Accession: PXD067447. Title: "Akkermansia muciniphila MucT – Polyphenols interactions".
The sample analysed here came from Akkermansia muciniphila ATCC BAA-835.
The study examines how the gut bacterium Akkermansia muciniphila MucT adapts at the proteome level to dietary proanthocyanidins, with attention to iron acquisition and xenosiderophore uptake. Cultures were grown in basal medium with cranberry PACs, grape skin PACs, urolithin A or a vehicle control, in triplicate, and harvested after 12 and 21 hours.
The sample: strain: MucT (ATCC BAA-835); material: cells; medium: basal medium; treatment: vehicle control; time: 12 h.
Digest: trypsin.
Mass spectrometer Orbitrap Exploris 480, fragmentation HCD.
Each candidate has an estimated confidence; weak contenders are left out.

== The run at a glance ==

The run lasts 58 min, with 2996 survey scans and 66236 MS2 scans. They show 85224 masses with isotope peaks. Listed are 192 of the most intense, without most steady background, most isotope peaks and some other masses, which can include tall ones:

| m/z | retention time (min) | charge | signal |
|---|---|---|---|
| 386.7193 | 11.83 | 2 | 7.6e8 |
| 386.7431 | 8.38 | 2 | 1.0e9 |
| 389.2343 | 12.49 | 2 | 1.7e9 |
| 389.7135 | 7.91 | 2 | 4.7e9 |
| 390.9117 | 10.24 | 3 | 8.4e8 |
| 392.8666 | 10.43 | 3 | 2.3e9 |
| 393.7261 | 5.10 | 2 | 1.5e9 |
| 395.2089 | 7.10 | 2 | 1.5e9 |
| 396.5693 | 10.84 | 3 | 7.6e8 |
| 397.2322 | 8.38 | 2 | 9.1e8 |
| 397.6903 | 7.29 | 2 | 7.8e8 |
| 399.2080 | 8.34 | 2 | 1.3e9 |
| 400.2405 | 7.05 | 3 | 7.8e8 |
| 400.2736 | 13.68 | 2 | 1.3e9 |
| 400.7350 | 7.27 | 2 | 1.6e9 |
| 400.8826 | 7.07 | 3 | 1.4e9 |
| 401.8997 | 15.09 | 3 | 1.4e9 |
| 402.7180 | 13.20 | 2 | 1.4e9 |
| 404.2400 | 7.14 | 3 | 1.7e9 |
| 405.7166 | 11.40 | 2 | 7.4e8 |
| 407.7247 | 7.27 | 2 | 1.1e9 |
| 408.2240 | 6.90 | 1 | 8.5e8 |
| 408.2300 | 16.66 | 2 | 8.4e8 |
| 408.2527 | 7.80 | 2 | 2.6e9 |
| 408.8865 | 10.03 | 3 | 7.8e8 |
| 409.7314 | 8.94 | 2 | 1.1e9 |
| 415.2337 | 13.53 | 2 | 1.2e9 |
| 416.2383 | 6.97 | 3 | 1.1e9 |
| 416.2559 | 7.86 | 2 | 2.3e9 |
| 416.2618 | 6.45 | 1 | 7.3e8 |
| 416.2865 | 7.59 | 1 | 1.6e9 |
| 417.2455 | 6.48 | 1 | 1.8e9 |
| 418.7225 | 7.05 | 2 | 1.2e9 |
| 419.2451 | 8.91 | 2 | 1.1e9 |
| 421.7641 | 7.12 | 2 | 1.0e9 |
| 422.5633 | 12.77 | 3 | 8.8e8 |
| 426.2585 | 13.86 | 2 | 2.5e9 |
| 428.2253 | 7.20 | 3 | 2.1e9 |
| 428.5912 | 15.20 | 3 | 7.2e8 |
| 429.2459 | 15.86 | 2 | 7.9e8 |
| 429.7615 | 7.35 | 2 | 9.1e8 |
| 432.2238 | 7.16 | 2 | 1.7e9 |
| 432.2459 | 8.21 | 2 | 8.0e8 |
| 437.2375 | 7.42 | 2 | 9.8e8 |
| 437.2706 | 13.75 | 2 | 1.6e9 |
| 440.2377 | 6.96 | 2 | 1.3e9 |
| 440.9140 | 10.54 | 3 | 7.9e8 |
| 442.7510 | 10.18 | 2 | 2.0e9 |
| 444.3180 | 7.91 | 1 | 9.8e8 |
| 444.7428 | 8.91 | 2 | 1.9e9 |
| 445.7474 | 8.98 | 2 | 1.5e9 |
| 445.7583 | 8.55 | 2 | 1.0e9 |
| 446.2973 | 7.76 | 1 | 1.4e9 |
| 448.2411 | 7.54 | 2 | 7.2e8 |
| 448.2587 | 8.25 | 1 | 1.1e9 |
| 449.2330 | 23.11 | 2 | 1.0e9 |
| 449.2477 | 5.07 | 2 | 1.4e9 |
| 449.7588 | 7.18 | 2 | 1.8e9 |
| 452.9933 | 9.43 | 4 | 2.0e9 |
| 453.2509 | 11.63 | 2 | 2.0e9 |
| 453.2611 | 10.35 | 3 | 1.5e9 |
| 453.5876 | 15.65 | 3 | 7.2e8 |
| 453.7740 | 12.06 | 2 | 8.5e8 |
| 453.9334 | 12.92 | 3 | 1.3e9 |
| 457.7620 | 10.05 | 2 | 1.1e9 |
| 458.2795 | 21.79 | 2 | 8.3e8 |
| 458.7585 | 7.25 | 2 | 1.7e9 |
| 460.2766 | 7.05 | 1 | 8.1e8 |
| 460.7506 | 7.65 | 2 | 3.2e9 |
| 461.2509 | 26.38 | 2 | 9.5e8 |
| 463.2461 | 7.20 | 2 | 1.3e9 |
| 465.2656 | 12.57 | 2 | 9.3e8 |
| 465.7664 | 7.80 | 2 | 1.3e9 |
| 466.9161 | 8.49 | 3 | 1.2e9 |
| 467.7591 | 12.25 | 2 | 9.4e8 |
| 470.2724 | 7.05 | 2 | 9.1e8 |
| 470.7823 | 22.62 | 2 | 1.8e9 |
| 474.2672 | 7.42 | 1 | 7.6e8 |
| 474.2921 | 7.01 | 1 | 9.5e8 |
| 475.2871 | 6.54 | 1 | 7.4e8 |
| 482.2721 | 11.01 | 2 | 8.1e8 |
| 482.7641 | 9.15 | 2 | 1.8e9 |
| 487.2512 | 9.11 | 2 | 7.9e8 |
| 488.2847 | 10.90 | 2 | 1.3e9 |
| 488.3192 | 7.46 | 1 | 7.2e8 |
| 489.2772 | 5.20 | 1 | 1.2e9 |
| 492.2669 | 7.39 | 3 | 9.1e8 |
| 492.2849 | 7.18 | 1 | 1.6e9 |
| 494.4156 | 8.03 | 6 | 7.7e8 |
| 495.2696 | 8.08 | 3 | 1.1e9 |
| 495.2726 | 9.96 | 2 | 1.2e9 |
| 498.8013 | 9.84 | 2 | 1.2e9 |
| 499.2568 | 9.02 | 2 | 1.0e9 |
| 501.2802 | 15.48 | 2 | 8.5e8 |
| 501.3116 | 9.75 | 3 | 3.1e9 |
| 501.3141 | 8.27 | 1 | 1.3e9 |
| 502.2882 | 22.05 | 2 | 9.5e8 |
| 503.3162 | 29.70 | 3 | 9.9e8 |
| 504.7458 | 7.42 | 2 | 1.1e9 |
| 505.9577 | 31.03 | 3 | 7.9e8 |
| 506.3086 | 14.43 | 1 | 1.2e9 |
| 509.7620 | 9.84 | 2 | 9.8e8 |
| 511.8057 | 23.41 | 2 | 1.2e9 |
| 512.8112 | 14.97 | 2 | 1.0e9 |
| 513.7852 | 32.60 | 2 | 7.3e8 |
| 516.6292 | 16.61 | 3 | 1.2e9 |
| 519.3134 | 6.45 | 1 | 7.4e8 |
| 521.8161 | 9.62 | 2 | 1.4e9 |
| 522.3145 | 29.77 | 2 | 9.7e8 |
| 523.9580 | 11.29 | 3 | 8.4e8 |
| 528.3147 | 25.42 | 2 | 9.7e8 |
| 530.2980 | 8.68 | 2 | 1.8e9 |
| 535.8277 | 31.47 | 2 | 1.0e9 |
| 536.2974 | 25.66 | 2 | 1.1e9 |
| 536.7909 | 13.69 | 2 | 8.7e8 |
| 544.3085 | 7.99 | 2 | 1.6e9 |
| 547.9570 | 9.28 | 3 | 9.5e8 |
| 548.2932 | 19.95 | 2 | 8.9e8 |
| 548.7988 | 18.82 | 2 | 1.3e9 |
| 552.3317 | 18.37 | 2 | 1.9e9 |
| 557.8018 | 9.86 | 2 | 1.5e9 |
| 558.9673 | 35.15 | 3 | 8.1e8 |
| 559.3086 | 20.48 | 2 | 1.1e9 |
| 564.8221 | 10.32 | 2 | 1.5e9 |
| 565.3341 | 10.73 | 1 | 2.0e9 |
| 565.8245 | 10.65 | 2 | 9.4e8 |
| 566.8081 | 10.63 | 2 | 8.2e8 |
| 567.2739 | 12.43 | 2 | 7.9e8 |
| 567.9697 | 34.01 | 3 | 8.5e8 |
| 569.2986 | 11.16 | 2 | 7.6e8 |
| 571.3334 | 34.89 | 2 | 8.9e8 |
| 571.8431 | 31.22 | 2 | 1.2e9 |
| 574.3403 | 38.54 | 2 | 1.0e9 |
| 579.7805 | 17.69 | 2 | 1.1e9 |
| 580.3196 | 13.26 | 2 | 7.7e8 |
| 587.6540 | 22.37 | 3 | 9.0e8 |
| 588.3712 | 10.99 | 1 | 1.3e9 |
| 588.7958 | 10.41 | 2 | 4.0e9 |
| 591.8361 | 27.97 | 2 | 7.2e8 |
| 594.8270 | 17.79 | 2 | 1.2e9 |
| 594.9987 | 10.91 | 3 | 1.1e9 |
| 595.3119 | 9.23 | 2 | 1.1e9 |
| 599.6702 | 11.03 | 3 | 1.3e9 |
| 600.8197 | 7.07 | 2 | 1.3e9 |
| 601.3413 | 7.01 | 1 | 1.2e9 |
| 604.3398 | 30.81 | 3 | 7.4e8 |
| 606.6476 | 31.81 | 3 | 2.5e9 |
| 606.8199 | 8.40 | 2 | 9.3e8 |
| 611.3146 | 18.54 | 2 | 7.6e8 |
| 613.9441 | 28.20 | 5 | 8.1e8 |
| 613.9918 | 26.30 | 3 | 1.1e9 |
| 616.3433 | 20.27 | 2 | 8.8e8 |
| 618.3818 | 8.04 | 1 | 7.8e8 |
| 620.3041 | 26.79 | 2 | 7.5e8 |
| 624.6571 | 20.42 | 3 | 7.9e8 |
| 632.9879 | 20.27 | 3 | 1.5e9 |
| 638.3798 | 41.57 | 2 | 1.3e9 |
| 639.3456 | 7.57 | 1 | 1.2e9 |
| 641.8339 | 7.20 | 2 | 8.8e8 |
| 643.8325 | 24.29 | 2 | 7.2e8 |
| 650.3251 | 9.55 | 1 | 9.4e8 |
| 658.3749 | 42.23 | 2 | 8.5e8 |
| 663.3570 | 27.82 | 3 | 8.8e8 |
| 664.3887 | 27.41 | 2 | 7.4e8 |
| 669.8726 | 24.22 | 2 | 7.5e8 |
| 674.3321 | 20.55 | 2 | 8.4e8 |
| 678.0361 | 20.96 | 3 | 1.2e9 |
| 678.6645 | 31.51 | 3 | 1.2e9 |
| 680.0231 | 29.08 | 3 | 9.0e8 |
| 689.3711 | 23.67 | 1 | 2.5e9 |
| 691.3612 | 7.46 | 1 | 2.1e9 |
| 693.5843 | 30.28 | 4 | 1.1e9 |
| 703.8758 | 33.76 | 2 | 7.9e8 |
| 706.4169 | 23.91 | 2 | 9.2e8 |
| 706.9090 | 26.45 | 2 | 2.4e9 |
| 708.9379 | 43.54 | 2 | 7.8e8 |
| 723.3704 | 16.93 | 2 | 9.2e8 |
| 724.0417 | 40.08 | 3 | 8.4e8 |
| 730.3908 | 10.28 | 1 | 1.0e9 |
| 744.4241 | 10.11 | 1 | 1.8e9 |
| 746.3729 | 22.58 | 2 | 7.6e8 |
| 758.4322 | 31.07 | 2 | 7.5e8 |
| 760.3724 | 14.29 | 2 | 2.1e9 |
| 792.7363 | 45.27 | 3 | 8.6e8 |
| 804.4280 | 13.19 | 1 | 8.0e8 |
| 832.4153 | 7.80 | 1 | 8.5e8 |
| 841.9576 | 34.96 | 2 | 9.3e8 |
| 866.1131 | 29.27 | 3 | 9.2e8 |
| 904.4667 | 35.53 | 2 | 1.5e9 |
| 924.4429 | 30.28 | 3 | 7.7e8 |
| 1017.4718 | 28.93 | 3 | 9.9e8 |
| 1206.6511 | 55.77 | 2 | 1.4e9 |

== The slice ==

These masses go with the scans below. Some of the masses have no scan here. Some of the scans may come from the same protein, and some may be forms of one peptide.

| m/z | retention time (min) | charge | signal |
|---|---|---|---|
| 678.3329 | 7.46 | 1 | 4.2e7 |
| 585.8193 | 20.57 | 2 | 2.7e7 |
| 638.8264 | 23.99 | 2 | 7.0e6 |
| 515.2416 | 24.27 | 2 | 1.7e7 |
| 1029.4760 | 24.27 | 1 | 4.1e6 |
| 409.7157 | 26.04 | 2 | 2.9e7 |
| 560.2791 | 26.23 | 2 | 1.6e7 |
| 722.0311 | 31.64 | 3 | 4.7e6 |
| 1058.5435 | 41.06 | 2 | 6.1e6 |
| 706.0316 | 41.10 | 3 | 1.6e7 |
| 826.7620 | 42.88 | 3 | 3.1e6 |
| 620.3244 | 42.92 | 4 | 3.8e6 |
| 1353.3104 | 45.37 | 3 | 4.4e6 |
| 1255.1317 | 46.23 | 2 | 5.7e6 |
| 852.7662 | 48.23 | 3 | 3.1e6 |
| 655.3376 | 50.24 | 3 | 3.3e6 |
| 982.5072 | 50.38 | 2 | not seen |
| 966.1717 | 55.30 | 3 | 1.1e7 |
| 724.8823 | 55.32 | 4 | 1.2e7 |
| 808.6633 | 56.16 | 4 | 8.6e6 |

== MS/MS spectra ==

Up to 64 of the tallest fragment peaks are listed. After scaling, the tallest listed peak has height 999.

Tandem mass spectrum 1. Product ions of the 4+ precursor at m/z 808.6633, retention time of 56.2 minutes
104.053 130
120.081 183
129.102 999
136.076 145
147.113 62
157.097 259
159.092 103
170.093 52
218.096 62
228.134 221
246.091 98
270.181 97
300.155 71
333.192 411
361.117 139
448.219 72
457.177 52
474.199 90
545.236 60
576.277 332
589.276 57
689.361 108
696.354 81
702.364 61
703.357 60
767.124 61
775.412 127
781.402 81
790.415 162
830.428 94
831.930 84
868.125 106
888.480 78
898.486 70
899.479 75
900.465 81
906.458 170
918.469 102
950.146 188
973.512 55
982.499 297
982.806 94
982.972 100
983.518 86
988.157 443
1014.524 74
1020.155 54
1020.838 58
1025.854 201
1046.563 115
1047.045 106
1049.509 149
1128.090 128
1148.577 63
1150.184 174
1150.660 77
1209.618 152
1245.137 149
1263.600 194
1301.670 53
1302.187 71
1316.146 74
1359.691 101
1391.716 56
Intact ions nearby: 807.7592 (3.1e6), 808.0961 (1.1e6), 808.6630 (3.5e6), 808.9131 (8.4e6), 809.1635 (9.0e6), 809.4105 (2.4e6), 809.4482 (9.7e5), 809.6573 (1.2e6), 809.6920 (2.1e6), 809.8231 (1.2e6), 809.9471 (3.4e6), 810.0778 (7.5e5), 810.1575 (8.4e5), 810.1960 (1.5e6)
What each peak is:
104.053 → imm(M)
129.102 → a2+
136.076 → imm(Y)
147.113 → y1+
157.097 → b2+
159.092 → imm(W)
218.096 → int. NM-CO
228.134 → int. IN
246.091 → int. NM
270.181 → b3+
300.155 → int. DLA
333.192 → y2+
361.117 → int. NMD
448.219 → y3+
474.199 → int. INMD
576.277 → y5+
689.361 → y6+
696.354 → y12++
781.402 → y14++
790.415 → y7+
830.428 → y22+++
831.930 → y15++
868.125 → y23+++
888.480 → y16++
900.465 → y8-H2O+
906.458 → y24+++
918.469 → y8+
950.146 → y25+++
973.512 → y18-H2O++
982.499 → y18++
988.157 → y26+++
1025.854 → y27+++
1046.563 → y19++
1049.509 → y9+
1128.090 → y20++
1148.577 → y10+
1209.618 → y21++
1245.137 → y22++
1263.600 → y11+
1301.670 → y23++
1391.716 → y12+
Proposed peptides:
1. GVINMDLAYYKGMLTGLKDVMQTIGADWK (prob. 0.99)
Protein: Uncharacterized protein (Amuc_0513, B2UNY1)

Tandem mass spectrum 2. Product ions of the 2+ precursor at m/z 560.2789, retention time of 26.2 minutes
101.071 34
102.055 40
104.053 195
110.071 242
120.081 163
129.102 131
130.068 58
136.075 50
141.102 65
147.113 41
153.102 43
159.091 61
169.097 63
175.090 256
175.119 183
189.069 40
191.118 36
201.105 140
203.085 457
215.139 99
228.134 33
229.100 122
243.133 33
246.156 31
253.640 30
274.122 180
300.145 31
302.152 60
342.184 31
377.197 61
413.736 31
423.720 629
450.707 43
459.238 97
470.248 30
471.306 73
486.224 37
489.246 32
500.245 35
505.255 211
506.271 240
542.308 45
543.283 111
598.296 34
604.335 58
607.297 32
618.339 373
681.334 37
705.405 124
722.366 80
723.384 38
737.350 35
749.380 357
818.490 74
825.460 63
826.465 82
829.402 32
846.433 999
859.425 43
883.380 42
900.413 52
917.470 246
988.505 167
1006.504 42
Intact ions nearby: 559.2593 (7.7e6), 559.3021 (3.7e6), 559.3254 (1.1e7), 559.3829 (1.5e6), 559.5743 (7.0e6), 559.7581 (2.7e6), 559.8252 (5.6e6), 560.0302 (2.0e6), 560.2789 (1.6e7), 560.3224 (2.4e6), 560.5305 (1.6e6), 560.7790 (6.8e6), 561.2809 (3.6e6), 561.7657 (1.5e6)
What each peak is:
101.071 → imm(Q)
104.053 → imm(M)
141.102 → int. AP-CO
169.097 → int. AP
175.090 → a2+
175.119 → y1+
201.105 → int. PM-CO
203.085 → b2+
229.100 → int. PM
246.156 → y2+
274.122 → b3+
342.184 → int. PMI
377.197 → y3+
423.720 → y7++
459.238 → y8++
505.255 → y4+
618.339 → y5+
749.380 → y6+
829.402 → y7-NH3+
846.433 → y7+
917.470 → y8+
988.505 → y9+
Proposed peptides:
1. MAAPMIQMAR (prob. 0.99)
Protein: Uncharacterized protein (Amuc_0513, B2UNY1)

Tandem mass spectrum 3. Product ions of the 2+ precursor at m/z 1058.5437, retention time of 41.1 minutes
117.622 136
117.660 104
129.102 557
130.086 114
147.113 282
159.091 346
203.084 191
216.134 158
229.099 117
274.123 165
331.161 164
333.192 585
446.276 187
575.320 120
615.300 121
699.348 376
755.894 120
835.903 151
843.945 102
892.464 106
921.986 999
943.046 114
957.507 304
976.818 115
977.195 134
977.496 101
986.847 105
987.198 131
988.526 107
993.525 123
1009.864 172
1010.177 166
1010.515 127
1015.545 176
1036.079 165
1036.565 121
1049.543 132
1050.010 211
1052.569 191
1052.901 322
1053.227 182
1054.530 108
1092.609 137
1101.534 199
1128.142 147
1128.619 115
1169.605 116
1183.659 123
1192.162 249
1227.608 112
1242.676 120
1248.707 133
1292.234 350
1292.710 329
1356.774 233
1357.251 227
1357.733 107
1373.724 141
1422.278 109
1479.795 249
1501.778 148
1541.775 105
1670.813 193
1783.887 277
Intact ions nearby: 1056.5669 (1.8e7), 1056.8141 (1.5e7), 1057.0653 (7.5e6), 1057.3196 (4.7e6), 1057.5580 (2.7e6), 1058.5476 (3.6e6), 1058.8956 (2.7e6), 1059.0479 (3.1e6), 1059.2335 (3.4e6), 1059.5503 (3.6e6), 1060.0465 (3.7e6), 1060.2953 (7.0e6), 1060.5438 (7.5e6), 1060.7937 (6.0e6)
Relative to scan 2, this peptide measures about 996.53 Da heavier. Recurring here: scan 2's b2+ and b3+. Shifted by that mass, divided by the ion's charge: that scan's y2+ to 1242.676 (y10+ here), y3+ to 1373.724 (y11+ here), y4+ to 1501.778 (y12+ here), y7++ to 921.986 (y15++ here), y8++ to 957.507 (y16++ here).
What each peak is:
129.102 → y1-H2O+
130.086 → y1-NH3+
147.113 → y1+
159.091 → imm(W)
203.084 → b2+
229.099 → int. PM
274.123 → b3+
333.192 → y2+
446.276 → y3+
575.320 → y4+
615.300 → b6+
835.903 → b15++
892.464 → b16++
921.986 → y15++
957.507 → y16++
1015.545 → y8+
1049.543 → prec-H2O++
1050.010 → prec-NH3++
1101.534 → b10+
1242.676 → y10+
1373.724 → y11+
1501.778 → y12+
1541.775 → b14+
1670.813 → b15+
1783.887 → b16+
Proposed peptides:
1. MAAPMIQMARPTIEELWK (prob. 0.99)
Protein: Uncharacterized protein (Amuc_0513, B2UNY1)

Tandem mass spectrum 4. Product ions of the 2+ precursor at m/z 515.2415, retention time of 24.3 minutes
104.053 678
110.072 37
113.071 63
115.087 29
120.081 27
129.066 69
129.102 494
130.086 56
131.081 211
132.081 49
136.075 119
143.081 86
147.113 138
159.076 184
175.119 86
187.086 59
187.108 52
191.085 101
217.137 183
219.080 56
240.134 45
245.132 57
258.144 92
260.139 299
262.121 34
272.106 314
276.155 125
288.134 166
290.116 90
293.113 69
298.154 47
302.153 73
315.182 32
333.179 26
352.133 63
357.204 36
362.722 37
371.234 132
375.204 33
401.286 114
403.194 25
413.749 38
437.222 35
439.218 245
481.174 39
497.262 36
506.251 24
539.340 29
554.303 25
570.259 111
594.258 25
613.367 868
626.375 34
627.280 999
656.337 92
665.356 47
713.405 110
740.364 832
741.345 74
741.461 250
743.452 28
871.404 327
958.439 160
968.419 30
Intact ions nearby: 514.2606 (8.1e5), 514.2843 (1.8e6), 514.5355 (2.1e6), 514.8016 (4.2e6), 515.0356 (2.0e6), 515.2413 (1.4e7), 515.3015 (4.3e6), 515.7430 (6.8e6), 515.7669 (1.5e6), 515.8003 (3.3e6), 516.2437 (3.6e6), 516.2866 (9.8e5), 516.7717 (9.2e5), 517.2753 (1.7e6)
What each peak is:
104.053 → imm(M)
129.102 → y1-H2O+
130.086 → y1-NH3+
131.081 → a2+
136.075 → imm(Y)
147.113 → y1+
159.076 → b2+
191.085 → int. SM-CO
217.137 → int. ML-CO
219.080 → int. SM
245.132 → int. ML
258.144 → y2-H2O+
262.121 → a3+
272.106 → b3-H2O+
276.155 → y2+
290.116 → b3+
293.113 → int. YE
302.153 → int. MLG
352.133 → int. GMY
439.218 → y3+
481.174 → int. GMYE
570.259 → y4+
627.280 → y5+
740.364 → y6+
871.404 → y7+
958.439 → y8+
Proposed peptides:
1. ASMLGMYEK (prob. 0.99)
Protein: Uncharacterized protein (Amuc_0513, B2UNY1)

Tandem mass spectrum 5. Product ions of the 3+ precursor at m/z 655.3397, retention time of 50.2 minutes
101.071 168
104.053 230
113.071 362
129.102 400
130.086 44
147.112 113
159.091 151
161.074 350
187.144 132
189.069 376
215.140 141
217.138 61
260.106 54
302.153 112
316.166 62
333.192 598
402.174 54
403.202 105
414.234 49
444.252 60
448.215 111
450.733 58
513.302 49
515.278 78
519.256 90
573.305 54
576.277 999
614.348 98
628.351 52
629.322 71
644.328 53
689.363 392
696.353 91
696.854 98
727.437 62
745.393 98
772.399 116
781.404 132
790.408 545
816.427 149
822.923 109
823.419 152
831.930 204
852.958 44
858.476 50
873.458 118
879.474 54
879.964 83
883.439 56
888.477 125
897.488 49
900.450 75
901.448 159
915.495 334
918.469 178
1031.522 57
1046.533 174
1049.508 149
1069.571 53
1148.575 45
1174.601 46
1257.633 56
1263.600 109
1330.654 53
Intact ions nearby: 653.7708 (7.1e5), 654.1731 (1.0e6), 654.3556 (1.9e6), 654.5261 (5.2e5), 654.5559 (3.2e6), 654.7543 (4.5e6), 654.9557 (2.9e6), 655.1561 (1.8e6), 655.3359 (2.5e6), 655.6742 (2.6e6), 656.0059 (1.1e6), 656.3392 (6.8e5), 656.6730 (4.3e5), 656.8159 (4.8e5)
Relative to scan 1, this peptide measures about 1267.63 Da lighter. The peaks in common include scan 1's y8+, y9+, y10+, y11+, y12++, y14++, y15++ and y16++.
What each peak is:
101.071 → imm(Q)
104.053 → imm(M)
129.102 → y1-H2O+
130.086 → y1-NH3+
147.112 → y1+
159.091 → imm(W)
161.074 → a2+
187.144 → int. LT-CO
189.069 → b2+
215.140 → int. LT
260.106 → int. MQ
302.153 → b3+
316.166 → y2-NH3+
333.192 → y2+
403.202 → b4+
414.234 → int. GLKD
448.215 → y3+
450.733 → y8-H2O++
519.256 → y4+
573.305 → b6+
576.277 → y5+
629.322 → b12-H2O++
689.363 → y6+
696.353 → y12++
696.854 → y12++ iso1
772.399 → y7-H2O+
781.404 → y14++
790.408 → y7+
816.427 → b8+
822.923 → y15-H2O++
823.419 → y15-NH3++
831.930 → y15++
879.474 → y16-H2O++
879.964 → y16-NH3++
888.477 → y16++
897.488 → b9-H2O+
900.450 → y8-H2O+
901.448 → y8-NH3+
915.495 → b9+
918.469 → y8+
1046.533 → b10+
1049.508 → y9+
1148.575 → y10+
1174.601 → b11+
1257.633 → b12-H2O+
1263.600 → y11+
Proposed peptides:
1. GMLTGLKDVMQTIGADWK (prob. 0.99)
Protein: Uncharacterized protein (Amuc_0513, B2UNY1)

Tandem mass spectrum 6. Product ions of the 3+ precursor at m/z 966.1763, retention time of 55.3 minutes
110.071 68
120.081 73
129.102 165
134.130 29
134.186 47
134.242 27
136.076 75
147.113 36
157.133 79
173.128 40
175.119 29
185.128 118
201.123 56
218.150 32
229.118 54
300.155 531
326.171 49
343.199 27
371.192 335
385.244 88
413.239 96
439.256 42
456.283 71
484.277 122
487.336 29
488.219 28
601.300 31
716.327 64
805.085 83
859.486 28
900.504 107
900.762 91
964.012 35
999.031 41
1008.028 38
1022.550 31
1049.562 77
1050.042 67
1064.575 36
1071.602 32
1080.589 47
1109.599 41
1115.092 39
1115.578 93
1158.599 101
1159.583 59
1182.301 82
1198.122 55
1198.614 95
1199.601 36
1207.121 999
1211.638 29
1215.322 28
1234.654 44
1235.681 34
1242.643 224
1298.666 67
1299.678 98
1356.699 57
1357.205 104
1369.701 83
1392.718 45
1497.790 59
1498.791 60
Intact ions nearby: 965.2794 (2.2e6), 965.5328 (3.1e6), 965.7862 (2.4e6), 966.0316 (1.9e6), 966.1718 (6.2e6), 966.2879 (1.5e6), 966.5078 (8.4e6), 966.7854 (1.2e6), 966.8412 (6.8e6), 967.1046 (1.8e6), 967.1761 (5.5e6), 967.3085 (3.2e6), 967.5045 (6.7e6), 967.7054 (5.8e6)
What each peak is:
136.076 → imm(Y)
157.133 → a2+
173.128 → int. SI-CO
175.119 → y1+
185.128 → b2+
201.123 → int. SI
229.118 → int. DL
300.155 → b3+
371.192 → int. ADLA
385.244 → a4+
413.239 → b4+
456.283 → a5+
484.277 → b5+
487.336 → y4+
488.219 → int. PSMTA
601.300 → int. PSMTAL
999.031 → y18++
1049.562 → y19++
1080.589 → y9+
1115.092 → y20++
1158.599 → y21++
1198.122 → y22-H2O++
1198.614 → y22-NH3++
1199.601 → b12+
1207.121 → y22++
1211.638 → y10+
1242.643 → y23++
1298.666 → y11+
1299.678 → y11+ iso1
1356.699 → y25++
1357.205 → y25++ iso1
1369.701 → y12+
1497.790 → y13+
1498.791 → y13+ iso1
Proposed peptides:
1. IADLAPSMTALDSIKASMLGMYEKLAR (prob. 0.99)
Protein: Uncharacterized protein (Amuc_0513, B2UNY1)

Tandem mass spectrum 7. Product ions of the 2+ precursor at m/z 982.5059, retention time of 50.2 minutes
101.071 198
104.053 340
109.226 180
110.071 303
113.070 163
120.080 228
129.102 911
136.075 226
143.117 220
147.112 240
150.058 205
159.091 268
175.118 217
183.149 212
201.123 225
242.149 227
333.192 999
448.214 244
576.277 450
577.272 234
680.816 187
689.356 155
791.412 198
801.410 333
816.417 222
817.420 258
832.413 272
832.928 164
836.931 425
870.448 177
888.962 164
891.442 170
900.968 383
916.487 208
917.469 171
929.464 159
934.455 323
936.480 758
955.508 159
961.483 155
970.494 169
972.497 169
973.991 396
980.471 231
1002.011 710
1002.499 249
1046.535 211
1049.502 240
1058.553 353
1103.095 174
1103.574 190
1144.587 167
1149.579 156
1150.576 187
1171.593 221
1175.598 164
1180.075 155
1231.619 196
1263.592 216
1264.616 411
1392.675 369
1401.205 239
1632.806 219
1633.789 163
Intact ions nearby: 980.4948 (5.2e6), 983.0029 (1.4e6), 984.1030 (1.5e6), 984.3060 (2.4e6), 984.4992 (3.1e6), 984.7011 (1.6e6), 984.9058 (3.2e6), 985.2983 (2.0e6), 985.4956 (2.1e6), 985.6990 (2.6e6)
Same neutral mass as scan 5, in a different charge state and at about the same time. Shared peaks include that scan's b10+, y1+, y2+, y3+, y5+, y6+, y9+ and y11+.
What each peak is:
101.071 → imm(Q)
104.053 → imm(M)
129.102 → y1-H2O+
147.112 → y1+
159.091 → imm(W)
242.149 → int. IGA
333.192 → y2+
448.214 → y3+
576.277 → y5+
689.356 → y6+
816.417 → b8+
973.991 → prec-NH3++
1046.535 → b10+
1049.502 → y9+
1263.592 → y11+
Proposed peptides:
1. GMLTGLKDVMQTIGADWK (prob. 0.98)
Protein: Uncharacterized protein (Amuc_0513, B2UNY1)

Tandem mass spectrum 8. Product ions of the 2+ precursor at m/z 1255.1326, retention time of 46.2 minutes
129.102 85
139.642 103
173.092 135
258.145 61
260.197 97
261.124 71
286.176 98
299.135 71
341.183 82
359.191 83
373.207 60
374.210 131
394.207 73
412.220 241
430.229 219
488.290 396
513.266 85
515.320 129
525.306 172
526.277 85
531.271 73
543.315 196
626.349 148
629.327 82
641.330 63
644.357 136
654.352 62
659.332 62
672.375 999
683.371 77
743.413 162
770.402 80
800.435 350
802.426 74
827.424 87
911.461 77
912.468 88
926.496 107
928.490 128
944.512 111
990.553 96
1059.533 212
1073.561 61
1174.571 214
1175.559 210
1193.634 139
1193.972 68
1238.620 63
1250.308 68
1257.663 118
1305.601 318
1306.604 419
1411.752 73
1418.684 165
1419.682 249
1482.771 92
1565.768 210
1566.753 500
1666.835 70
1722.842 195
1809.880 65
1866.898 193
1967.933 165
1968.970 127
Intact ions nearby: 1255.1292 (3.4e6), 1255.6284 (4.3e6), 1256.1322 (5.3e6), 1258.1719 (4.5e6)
What each peak is:
129.102 → y1-H2O+
173.092 → b2+
258.145 → int. LSG
260.197 → y2+
286.176 → b3+
359.191 → int. SGLT
373.207 → b4+
374.210 → y3-NH3+
412.220 → b5-H2O+
430.229 → b5+
488.290 → y4+
515.320 → a6+
525.306 → b6-H2O+
543.315 → b6+
626.349 → b7-H2O+
644.357 → b7+
672.375 → y6+
683.371 → b8-H2O+
743.413 → y7+
770.402 → b9-H2O+
800.435 → y8+
827.424 → b10-H2O+
911.461 → y9-NH3+
912.468 → y9-NH3+ iso1
926.496 → b11-H2O+
928.490 → y9+
944.512 → b11+
1059.533 → y10+
1073.561 → b12-H2O+
1305.601 → y12+
1306.604 → y12+ iso1
1418.684 → y13+
1419.682 → y13+ iso1
Proposed peptides:
1. TALSGLTGSGVFIMDMQGAPSPMLK (prob. 0.99)
Protein: Uncharacterized protein (Amuc_0513, B2UNY1)

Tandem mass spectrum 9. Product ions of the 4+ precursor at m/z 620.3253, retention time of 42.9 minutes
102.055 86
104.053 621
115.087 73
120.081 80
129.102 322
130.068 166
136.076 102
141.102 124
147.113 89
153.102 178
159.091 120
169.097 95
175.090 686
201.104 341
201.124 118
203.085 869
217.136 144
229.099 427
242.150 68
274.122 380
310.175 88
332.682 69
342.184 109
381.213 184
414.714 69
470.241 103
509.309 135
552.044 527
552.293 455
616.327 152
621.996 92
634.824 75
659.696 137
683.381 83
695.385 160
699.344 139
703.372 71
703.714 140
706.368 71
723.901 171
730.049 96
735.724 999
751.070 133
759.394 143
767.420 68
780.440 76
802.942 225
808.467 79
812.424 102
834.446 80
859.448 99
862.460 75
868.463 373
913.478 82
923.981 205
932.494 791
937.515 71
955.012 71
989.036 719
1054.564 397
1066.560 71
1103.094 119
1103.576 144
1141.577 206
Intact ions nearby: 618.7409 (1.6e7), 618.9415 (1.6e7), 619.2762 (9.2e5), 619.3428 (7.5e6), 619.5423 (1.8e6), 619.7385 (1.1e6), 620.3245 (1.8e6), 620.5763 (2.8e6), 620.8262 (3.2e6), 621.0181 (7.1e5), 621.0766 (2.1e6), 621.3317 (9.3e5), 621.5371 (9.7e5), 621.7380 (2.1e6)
Relative to scan 3, this peptide measures about 362.20 Da heavier. The peaks in common include that scan's b2+, b3+ and y1+. Shifted by that mass, divided by the ion's charge: that scan's y2+ to 695.385 (y5+ here), y3+ to 808.467 (y6+ here), y4+ to 937.515 (y7+ here), y15++ to 1103.094 (y18++ here).
What each peak is:
102.055 → imm(E)
104.053 → imm(M)
129.102 → y1-H2O+
136.076 → imm(Y)
141.102 → int. AP-CO
147.113 → y1+
159.091 → imm(W)
169.097 → int. AP
175.090 → a2+
201.104 → int. PM-CO
203.085 → b2+
229.099 → int. PM
242.150 → int. IQ
274.122 → b3+
310.175 → y2+
342.184 → int. PMI
381.213 → y3+
470.241 → int. PMIQ
509.309 → y4+
552.044 → y18++++
552.293 → y18++++ iso1
621.996 → y15+++
659.696 → y16+++
695.385 → y5+
703.372 → y17+++
735.724 → y18+++
759.394 → y19+++
767.420 → y12++
802.942 → y13++
808.467 → y6+
859.448 → y14-H2O++
868.463 → y14++
923.981 → y15-NH3++
932.494 → y15++
937.515 → y7+
989.036 → y16++
1054.564 → y17++
1066.560 → y8+
1103.094 → y18++
Proposed peptides:
1. MAAPMIQMARPTIEELWKAYK (prob. 0.99)
Protein: Uncharacterized protein (Amuc_0513, B2UNY1)

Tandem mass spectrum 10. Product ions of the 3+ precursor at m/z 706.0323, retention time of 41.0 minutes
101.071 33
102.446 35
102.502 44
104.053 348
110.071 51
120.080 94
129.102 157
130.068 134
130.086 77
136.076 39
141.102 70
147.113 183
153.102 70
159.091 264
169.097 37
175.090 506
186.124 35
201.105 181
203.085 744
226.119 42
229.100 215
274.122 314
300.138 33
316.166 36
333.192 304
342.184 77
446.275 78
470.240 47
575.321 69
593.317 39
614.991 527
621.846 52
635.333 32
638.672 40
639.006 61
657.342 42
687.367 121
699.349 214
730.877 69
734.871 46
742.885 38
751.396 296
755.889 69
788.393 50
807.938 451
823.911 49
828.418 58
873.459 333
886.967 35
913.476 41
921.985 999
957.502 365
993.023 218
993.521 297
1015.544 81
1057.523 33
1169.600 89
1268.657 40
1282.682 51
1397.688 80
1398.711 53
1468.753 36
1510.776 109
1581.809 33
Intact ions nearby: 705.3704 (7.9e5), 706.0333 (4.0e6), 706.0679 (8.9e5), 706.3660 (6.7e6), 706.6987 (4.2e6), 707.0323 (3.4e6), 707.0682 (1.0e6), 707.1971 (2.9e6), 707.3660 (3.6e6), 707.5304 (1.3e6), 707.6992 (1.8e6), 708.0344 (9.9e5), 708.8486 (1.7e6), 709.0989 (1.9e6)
Same neutral mass as scan 3, in a different charge state and at about the same time. Recurring here: scan 3's b3+, y1+, y2+, y3+, y4+, y8+, y15++ and y16++.
What each peak is:
101.071 → imm(Q)
104.053 → imm(M)
129.102 → y1-H2O+
130.086 → y1-NH3+
141.102 → int. AP-CO
147.113 → y1+
159.091 → imm(W)
169.097 → int. AP
175.090 → a2+
201.105 → int. PM-CO
203.085 → b2+
229.100 → int. PM
274.122 → b3+
300.138 → int. APM
316.166 → y2-NH3+
333.192 → y2+
342.184 → int. PMI
446.275 → y3+
470.240 → int. PMIQ
575.321 → y4+
614.991 → y15+++
621.846 → y10++
638.672 → y16+++
639.006 → y16+++ iso1
687.367 → y11++
742.885 → y12-NH3++
751.396 → y12++
807.938 → y13++
873.459 → y14++
913.476 → y15-NH3++
921.985 → y15++
957.502 → y16++
993.023 → y17++
993.521 → y17++ iso1
1015.544 → y8+
Proposed peptides:
1. MAAPMIQMARPTIEELWK (prob. 0.99)
Protein: Uncharacterized protein (Amuc_0513, B2UNY1)

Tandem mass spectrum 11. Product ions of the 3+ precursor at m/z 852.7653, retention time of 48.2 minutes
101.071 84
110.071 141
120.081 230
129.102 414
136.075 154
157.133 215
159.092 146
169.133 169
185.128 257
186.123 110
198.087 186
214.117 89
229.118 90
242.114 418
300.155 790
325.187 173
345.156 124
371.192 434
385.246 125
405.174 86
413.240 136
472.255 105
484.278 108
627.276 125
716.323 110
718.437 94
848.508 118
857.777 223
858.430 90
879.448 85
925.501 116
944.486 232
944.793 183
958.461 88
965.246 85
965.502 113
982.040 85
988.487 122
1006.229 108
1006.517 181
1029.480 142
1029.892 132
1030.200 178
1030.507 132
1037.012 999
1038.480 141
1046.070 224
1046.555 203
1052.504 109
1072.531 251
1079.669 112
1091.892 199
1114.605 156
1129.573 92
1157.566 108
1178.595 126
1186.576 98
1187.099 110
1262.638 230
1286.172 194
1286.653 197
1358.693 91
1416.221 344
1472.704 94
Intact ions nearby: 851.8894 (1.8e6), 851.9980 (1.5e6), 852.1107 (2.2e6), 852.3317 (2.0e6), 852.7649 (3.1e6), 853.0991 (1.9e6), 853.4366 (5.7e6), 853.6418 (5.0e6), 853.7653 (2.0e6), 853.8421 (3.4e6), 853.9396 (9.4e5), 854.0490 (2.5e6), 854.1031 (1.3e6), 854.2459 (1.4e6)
Compared with scan 6, this peptide measures about 340.23 Da lighter. Recurring here: scan 6's b2+, b3+, b4+ and b5+. Shifted by that mass, divided by the ion's charge: scan 6's y12+ to 1029.480 (y9+ here), y13+ to 1157.566 (y10+ here), y19++ to 879.448 (y16++ here), y21++ to 988.487 (y18++ here), y22++ to 1037.012 (y19++ here).
What each peak is:
129.102 → y1-H2O+
136.075 → imm(Y)
157.133 → a2+
185.128 → b2+
300.155 → b3+
371.192 → int. ADLA
385.246 → a4+
413.240 → b4+
484.278 → b5+
627.276 → y5+
879.448 → y16++
965.502 → b19++
988.487 → y18++
1029.480 → y9+
1037.012 → y19++
1072.531 → y20++
1157.566 → y10+
1186.576 → y22++
1286.653 → b13+
1472.704 → y13+
Proposed peptides:
1. IADLAPSMTALDSIKASMLGMYEK (prob. 0.90)
Protein: Uncharacterized protein (Amuc_0513, B2UNY1)

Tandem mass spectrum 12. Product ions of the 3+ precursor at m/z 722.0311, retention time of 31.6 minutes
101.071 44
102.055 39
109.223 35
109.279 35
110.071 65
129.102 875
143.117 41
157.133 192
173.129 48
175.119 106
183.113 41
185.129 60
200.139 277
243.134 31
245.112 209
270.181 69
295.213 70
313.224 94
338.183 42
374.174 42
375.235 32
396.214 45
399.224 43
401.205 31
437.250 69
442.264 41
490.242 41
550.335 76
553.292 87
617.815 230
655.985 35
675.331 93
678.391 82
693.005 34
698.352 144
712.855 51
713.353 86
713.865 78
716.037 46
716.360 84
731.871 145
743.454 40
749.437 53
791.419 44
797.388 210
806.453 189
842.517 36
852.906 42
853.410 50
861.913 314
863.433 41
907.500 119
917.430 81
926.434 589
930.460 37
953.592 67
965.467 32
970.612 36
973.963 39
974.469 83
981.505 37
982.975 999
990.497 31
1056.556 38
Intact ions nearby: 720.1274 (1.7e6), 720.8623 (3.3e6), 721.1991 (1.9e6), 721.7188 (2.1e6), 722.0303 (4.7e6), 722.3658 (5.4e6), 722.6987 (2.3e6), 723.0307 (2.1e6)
What each peak is:
102.055 → imm(E)
175.119 → y1+
183.113 → b2-NH3+
200.139 → b2+
243.134 → int. LE
295.213 → b3-H2O+
313.224 → b3+
374.174 → int. EML
375.235 → y3+
396.214 → y6++
442.264 → b4+
553.292 → y9++
617.815 → y10++
675.331 → y11++
698.352 → y17+++
716.360 → prec-NH3+++
731.871 → y12++
791.419 → y6+
797.388 → y13++
852.906 → y14-H2O++
853.410 → y14-H2O++ iso1
861.913 → y14++
917.430 → y15-H2O++
926.434 → y15++
930.460 → b8+
973.963 → y16-H2O++
974.469 → y16-NH3++
982.975 → y16++
Proposed peptides:
1. AKLEEMLDEAKDRMEISR (prob. 0.99)
Protein: Uncharacterized protein (Amuc_0513, B2UNY1)
Likely interfering peptide: AIDTLKLEGDEATGAQIVYR, charge 3, m/z 721.72; its peaks: b2+ 185.129, y2+ 338.183, b4+ 401.205, y3+ 437.250, y4+ 550.335, y5+ 678.391, y7+ 806.453, y8+ 907.500, b10+ 1056.556

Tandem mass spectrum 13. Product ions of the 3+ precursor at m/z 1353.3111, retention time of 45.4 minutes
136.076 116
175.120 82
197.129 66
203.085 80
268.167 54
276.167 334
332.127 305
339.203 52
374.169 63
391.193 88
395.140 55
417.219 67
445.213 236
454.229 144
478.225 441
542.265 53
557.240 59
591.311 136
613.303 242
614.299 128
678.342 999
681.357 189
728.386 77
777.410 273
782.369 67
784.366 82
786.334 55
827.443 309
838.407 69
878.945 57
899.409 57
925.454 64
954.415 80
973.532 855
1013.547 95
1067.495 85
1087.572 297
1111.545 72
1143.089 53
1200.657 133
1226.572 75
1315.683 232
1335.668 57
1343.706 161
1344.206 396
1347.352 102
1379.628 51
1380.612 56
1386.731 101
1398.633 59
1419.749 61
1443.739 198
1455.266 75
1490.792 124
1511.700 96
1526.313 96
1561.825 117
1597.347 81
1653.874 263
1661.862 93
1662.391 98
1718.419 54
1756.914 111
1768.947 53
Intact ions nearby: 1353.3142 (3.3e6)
What each peak is:
136.076 → imm(Y)
175.120 → y1+
197.129 → int. PV
203.085 → b2+
276.167 → y2+
332.127 → b3+
374.169 → y3-NH3+
391.193 → y3+
395.140 → int. YQC
417.219 → a4+
445.213 → b4+
478.225 → y4+
542.265 → b5+
591.311 → y5+
613.303 → b6+
678.342 → y6+
777.410 → y7+
838.407 → b8+
925.454 → b9+
973.532 → y9+
1087.572 → y10+
1111.545 → b11+
1200.657 → y11+
1226.572 → b12+
1315.683 → y12+
1380.612 → b14-H2O+
1386.731 → y13+
1398.633 → b14+
1443.739 → y14+
1511.700 → b15+
Proposed peptides:
1. MAELPAPQSSVDGDITTYDYQCP[Oxidation]LGADLNPVVSISDTR with an M+3 precursor (prob. 0.95)
Protein: Uncharacterized protein (Amuc_0513, B2UNY1)

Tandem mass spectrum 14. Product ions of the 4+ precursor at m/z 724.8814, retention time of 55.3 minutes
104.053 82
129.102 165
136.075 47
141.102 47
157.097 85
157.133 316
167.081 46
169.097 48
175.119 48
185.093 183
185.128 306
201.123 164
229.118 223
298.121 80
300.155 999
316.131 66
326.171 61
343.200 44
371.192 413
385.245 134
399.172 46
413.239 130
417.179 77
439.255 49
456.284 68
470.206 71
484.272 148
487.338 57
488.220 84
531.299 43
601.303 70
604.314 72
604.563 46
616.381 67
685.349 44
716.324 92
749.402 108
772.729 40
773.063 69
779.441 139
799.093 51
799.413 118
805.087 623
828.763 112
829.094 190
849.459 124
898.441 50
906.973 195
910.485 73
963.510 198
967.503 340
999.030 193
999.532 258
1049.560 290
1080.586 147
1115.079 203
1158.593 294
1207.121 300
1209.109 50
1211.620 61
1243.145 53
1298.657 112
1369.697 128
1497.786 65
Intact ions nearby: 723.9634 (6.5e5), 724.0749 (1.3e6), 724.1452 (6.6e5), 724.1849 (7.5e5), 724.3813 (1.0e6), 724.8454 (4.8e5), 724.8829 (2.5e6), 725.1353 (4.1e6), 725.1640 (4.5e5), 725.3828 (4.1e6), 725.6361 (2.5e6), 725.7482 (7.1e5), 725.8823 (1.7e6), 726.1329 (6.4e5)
The same neutral mass as scan 6, at another charge and at about the same time. Recurring here: scan 6's y11+, y12+, y13+, y18++, y19++, y20++, y21++ and y22++.
What each peak is:
104.053 → imm(M)
136.075 → imm(Y)
141.102 → int. AP-CO
157.097 → int. PS-CO
157.133 → a2+
167.081 → int. PS-H2O
169.097 → int. AP
175.119 → y1+
185.093 → int. PS
185.128 → b2+
201.123 → int. SI
229.118 → int. DL
298.121 → int. PSM-H2O
300.155 → b3+
316.131 → int. PSM
371.192 → int. ADLA
385.245 → a4+
413.239 → b4+
417.179 → int. PSMT
456.284 → a5+
484.272 → b5+
487.338 → y4+
488.220 → int. PSMTA
601.303 → int. PSMTAL
616.381 → y5+
685.349 → y12++
749.402 → y13++
772.729 → y21+++
773.063 → y21+++ iso1
779.441 → y6+
799.413 → b8+
805.087 → y22+++
828.763 → y23+++
829.094 → y23+++ iso1
849.459 → y15++
906.973 → y16++
910.485 → y7+
963.510 → y17++
967.503 → y8+
999.030 → y18++
999.532 → y18++ iso1
1049.560 → y19++
1080.586 → y9+
1115.079 → y20++
1158.593 → y21++
1207.121 → y22++
1211.620 → y10+
1298.657 → y11+
1369.697 → y12+
1497.786 → y13+
Proposed peptides:
1. IADLAPSMTALDSIKASMLGMYEKLAR (prob. 0.99)
Protein: Uncharacterized protein (Amuc_0513, B2UNY1)

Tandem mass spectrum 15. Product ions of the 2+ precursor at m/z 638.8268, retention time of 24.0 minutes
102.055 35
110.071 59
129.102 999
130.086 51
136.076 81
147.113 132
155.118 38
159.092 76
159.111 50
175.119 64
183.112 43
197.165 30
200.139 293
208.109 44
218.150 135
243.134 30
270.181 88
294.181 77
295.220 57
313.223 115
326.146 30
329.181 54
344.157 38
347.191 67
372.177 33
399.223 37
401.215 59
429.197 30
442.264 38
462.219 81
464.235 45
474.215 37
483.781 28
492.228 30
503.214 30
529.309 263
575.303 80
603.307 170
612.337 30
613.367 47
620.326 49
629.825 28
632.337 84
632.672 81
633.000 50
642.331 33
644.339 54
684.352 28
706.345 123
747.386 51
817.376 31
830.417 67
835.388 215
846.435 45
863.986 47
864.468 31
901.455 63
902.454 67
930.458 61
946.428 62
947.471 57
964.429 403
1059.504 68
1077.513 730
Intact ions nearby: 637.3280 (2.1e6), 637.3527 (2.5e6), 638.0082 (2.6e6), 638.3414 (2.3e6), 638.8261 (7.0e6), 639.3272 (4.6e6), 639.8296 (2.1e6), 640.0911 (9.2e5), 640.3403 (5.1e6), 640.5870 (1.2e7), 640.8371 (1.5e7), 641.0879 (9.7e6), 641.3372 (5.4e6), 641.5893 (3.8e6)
Relative to scan 12, the neutral mass is about 887.43 Da lighter. Shared peaks include that scan's b2+, b3+, b4+ and b8+.
What each peak is:
102.055 → imm(E)
129.102 → y1-H2O+
130.086 → y1-NH3+
147.113 → y1+
183.112 → b2-NH3+
200.139 → b2+
218.150 → y2+
243.134 → int. LE
313.223 → b3+
329.181 → y3-H2O+
347.191 → y3+
372.177 → int. LEE
429.197 → int. LDEA
442.264 → b4+
462.219 → y4+
503.214 → int. LEEM
575.303 → y5+
603.307 → y10++
629.825 → prec-H2O++
706.345 → y6+
817.376 → y7-H2O+
835.388 → y7+
930.458 → b8+
964.429 → y8+
1059.504 → b9+
1077.513 → y9+
Proposed peptides:
1. AKLEEMLDEAK (prob. 0.99)
Protein: Uncharacterized protein (Amuc_0513, B2UNY1)

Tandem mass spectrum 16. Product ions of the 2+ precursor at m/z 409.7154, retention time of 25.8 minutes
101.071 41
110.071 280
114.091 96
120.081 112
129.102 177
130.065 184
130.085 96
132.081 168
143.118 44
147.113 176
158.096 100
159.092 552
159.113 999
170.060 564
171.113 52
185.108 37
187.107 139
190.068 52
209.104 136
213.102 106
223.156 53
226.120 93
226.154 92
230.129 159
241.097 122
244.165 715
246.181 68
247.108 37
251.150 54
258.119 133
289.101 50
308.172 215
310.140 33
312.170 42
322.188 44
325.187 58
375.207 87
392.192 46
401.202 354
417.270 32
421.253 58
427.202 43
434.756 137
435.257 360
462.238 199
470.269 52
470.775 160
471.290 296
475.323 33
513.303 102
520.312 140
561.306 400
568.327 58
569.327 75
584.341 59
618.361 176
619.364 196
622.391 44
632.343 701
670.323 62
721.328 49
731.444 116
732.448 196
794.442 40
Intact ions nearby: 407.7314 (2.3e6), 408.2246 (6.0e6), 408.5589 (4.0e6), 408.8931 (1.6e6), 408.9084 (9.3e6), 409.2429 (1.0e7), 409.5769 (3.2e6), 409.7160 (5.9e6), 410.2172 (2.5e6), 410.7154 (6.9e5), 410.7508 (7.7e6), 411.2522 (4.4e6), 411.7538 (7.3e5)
What each peak is:
129.102 → y1-H2O+
130.085 → y1-NH3+
147.113 → y1+
159.092 → imm(W)
226.154 → y2-H2O+
230.129 → a2+
244.165 → y2+
375.207 → y3+
401.202 → prec-NH3++
462.238 → y4+
561.306 → y5+
632.343 → y6+
Proposed peptides:
1. WAVSMPK (prob. 0.99)
Protein: Uncharacterized protein (Amuc_0513, B2UNY1)

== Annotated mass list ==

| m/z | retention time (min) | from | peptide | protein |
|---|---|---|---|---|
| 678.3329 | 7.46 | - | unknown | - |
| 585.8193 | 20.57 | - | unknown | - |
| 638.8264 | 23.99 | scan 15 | AKLEEMLDEAK | Uncharacterized protein (B2UNY1) |
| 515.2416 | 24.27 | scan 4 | ASMLGMYEK | Uncharacterized protein (B2UNY1) |
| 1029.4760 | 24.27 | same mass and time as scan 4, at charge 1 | ASMLGMYEK | Uncharacterized protein (B2UNY1) |
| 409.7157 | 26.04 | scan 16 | WAVSMPK | Uncharacterized protein (B2UNY1) |
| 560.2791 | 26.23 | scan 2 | MAAPMIQMAR | Uncharacterized protein (B2UNY1) |
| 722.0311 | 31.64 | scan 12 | AKLEEMLDEAKDRMEISR | Uncharacterized protein (B2UNY1) |
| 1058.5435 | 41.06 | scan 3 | MAAPMIQMARPTIEELWK | Uncharacterized protein (B2UNY1) |
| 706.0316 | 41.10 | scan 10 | MAAPMIQMARPTIEELWK | Uncharacterized protein (B2UNY1) |
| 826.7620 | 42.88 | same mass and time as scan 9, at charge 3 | MAAPMIQMARPTIEELWKAYK | Uncharacterized protein (B2UNY1) |
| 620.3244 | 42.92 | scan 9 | MAAPMIQMARPTIEELWKAYK | Uncharacterized protein (B2UNY1) |
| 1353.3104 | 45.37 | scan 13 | MAELPAPQSSVDGDITTYDYQCP[Oxidation]LGADLNPVVSISDTR with an M+3 precursor | Uncharacterized protein (B2UNY1) |
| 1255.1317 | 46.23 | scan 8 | TALSGLTGSGVFIMDMQGAPSPMLK | Uncharacterized protein (B2UNY1) |
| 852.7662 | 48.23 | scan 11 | IADLAPSMTALDSIKASMLGMYEK | Uncharacterized protein (B2UNY1) |
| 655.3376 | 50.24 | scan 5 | GMLTGLKDVMQTIGADWK | Uncharacterized protein (B2UNY1) |
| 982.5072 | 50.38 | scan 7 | GMLTGLKDVMQTIGADWK | Uncharacterized protein (B2UNY1) |
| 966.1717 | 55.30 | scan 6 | IADLAPSMTALDSIKASMLGMYEKLAR | Uncharacterized protein (B2UNY1) |
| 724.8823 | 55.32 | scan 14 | IADLAPSMTALDSIKASMLGMYEKLAR | Uncharacterized protein (B2UNY1) |
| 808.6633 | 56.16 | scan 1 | GVINMDLAYYKGMLTGLKDVMQTIGADWK | Uncharacterized protein (B2UNY1) |

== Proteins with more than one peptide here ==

- Scans 1, 2, 3, 4, 5, 6, 7, 8, 9, 10, 11, 12, 13, 14, 15 and 16: 13 peptides of Uncharacterized protein (Amuc_0513, B2UNY1). These scans cover residues 274-291, 372-427, 519-564 and 606-650 of its 733 residues.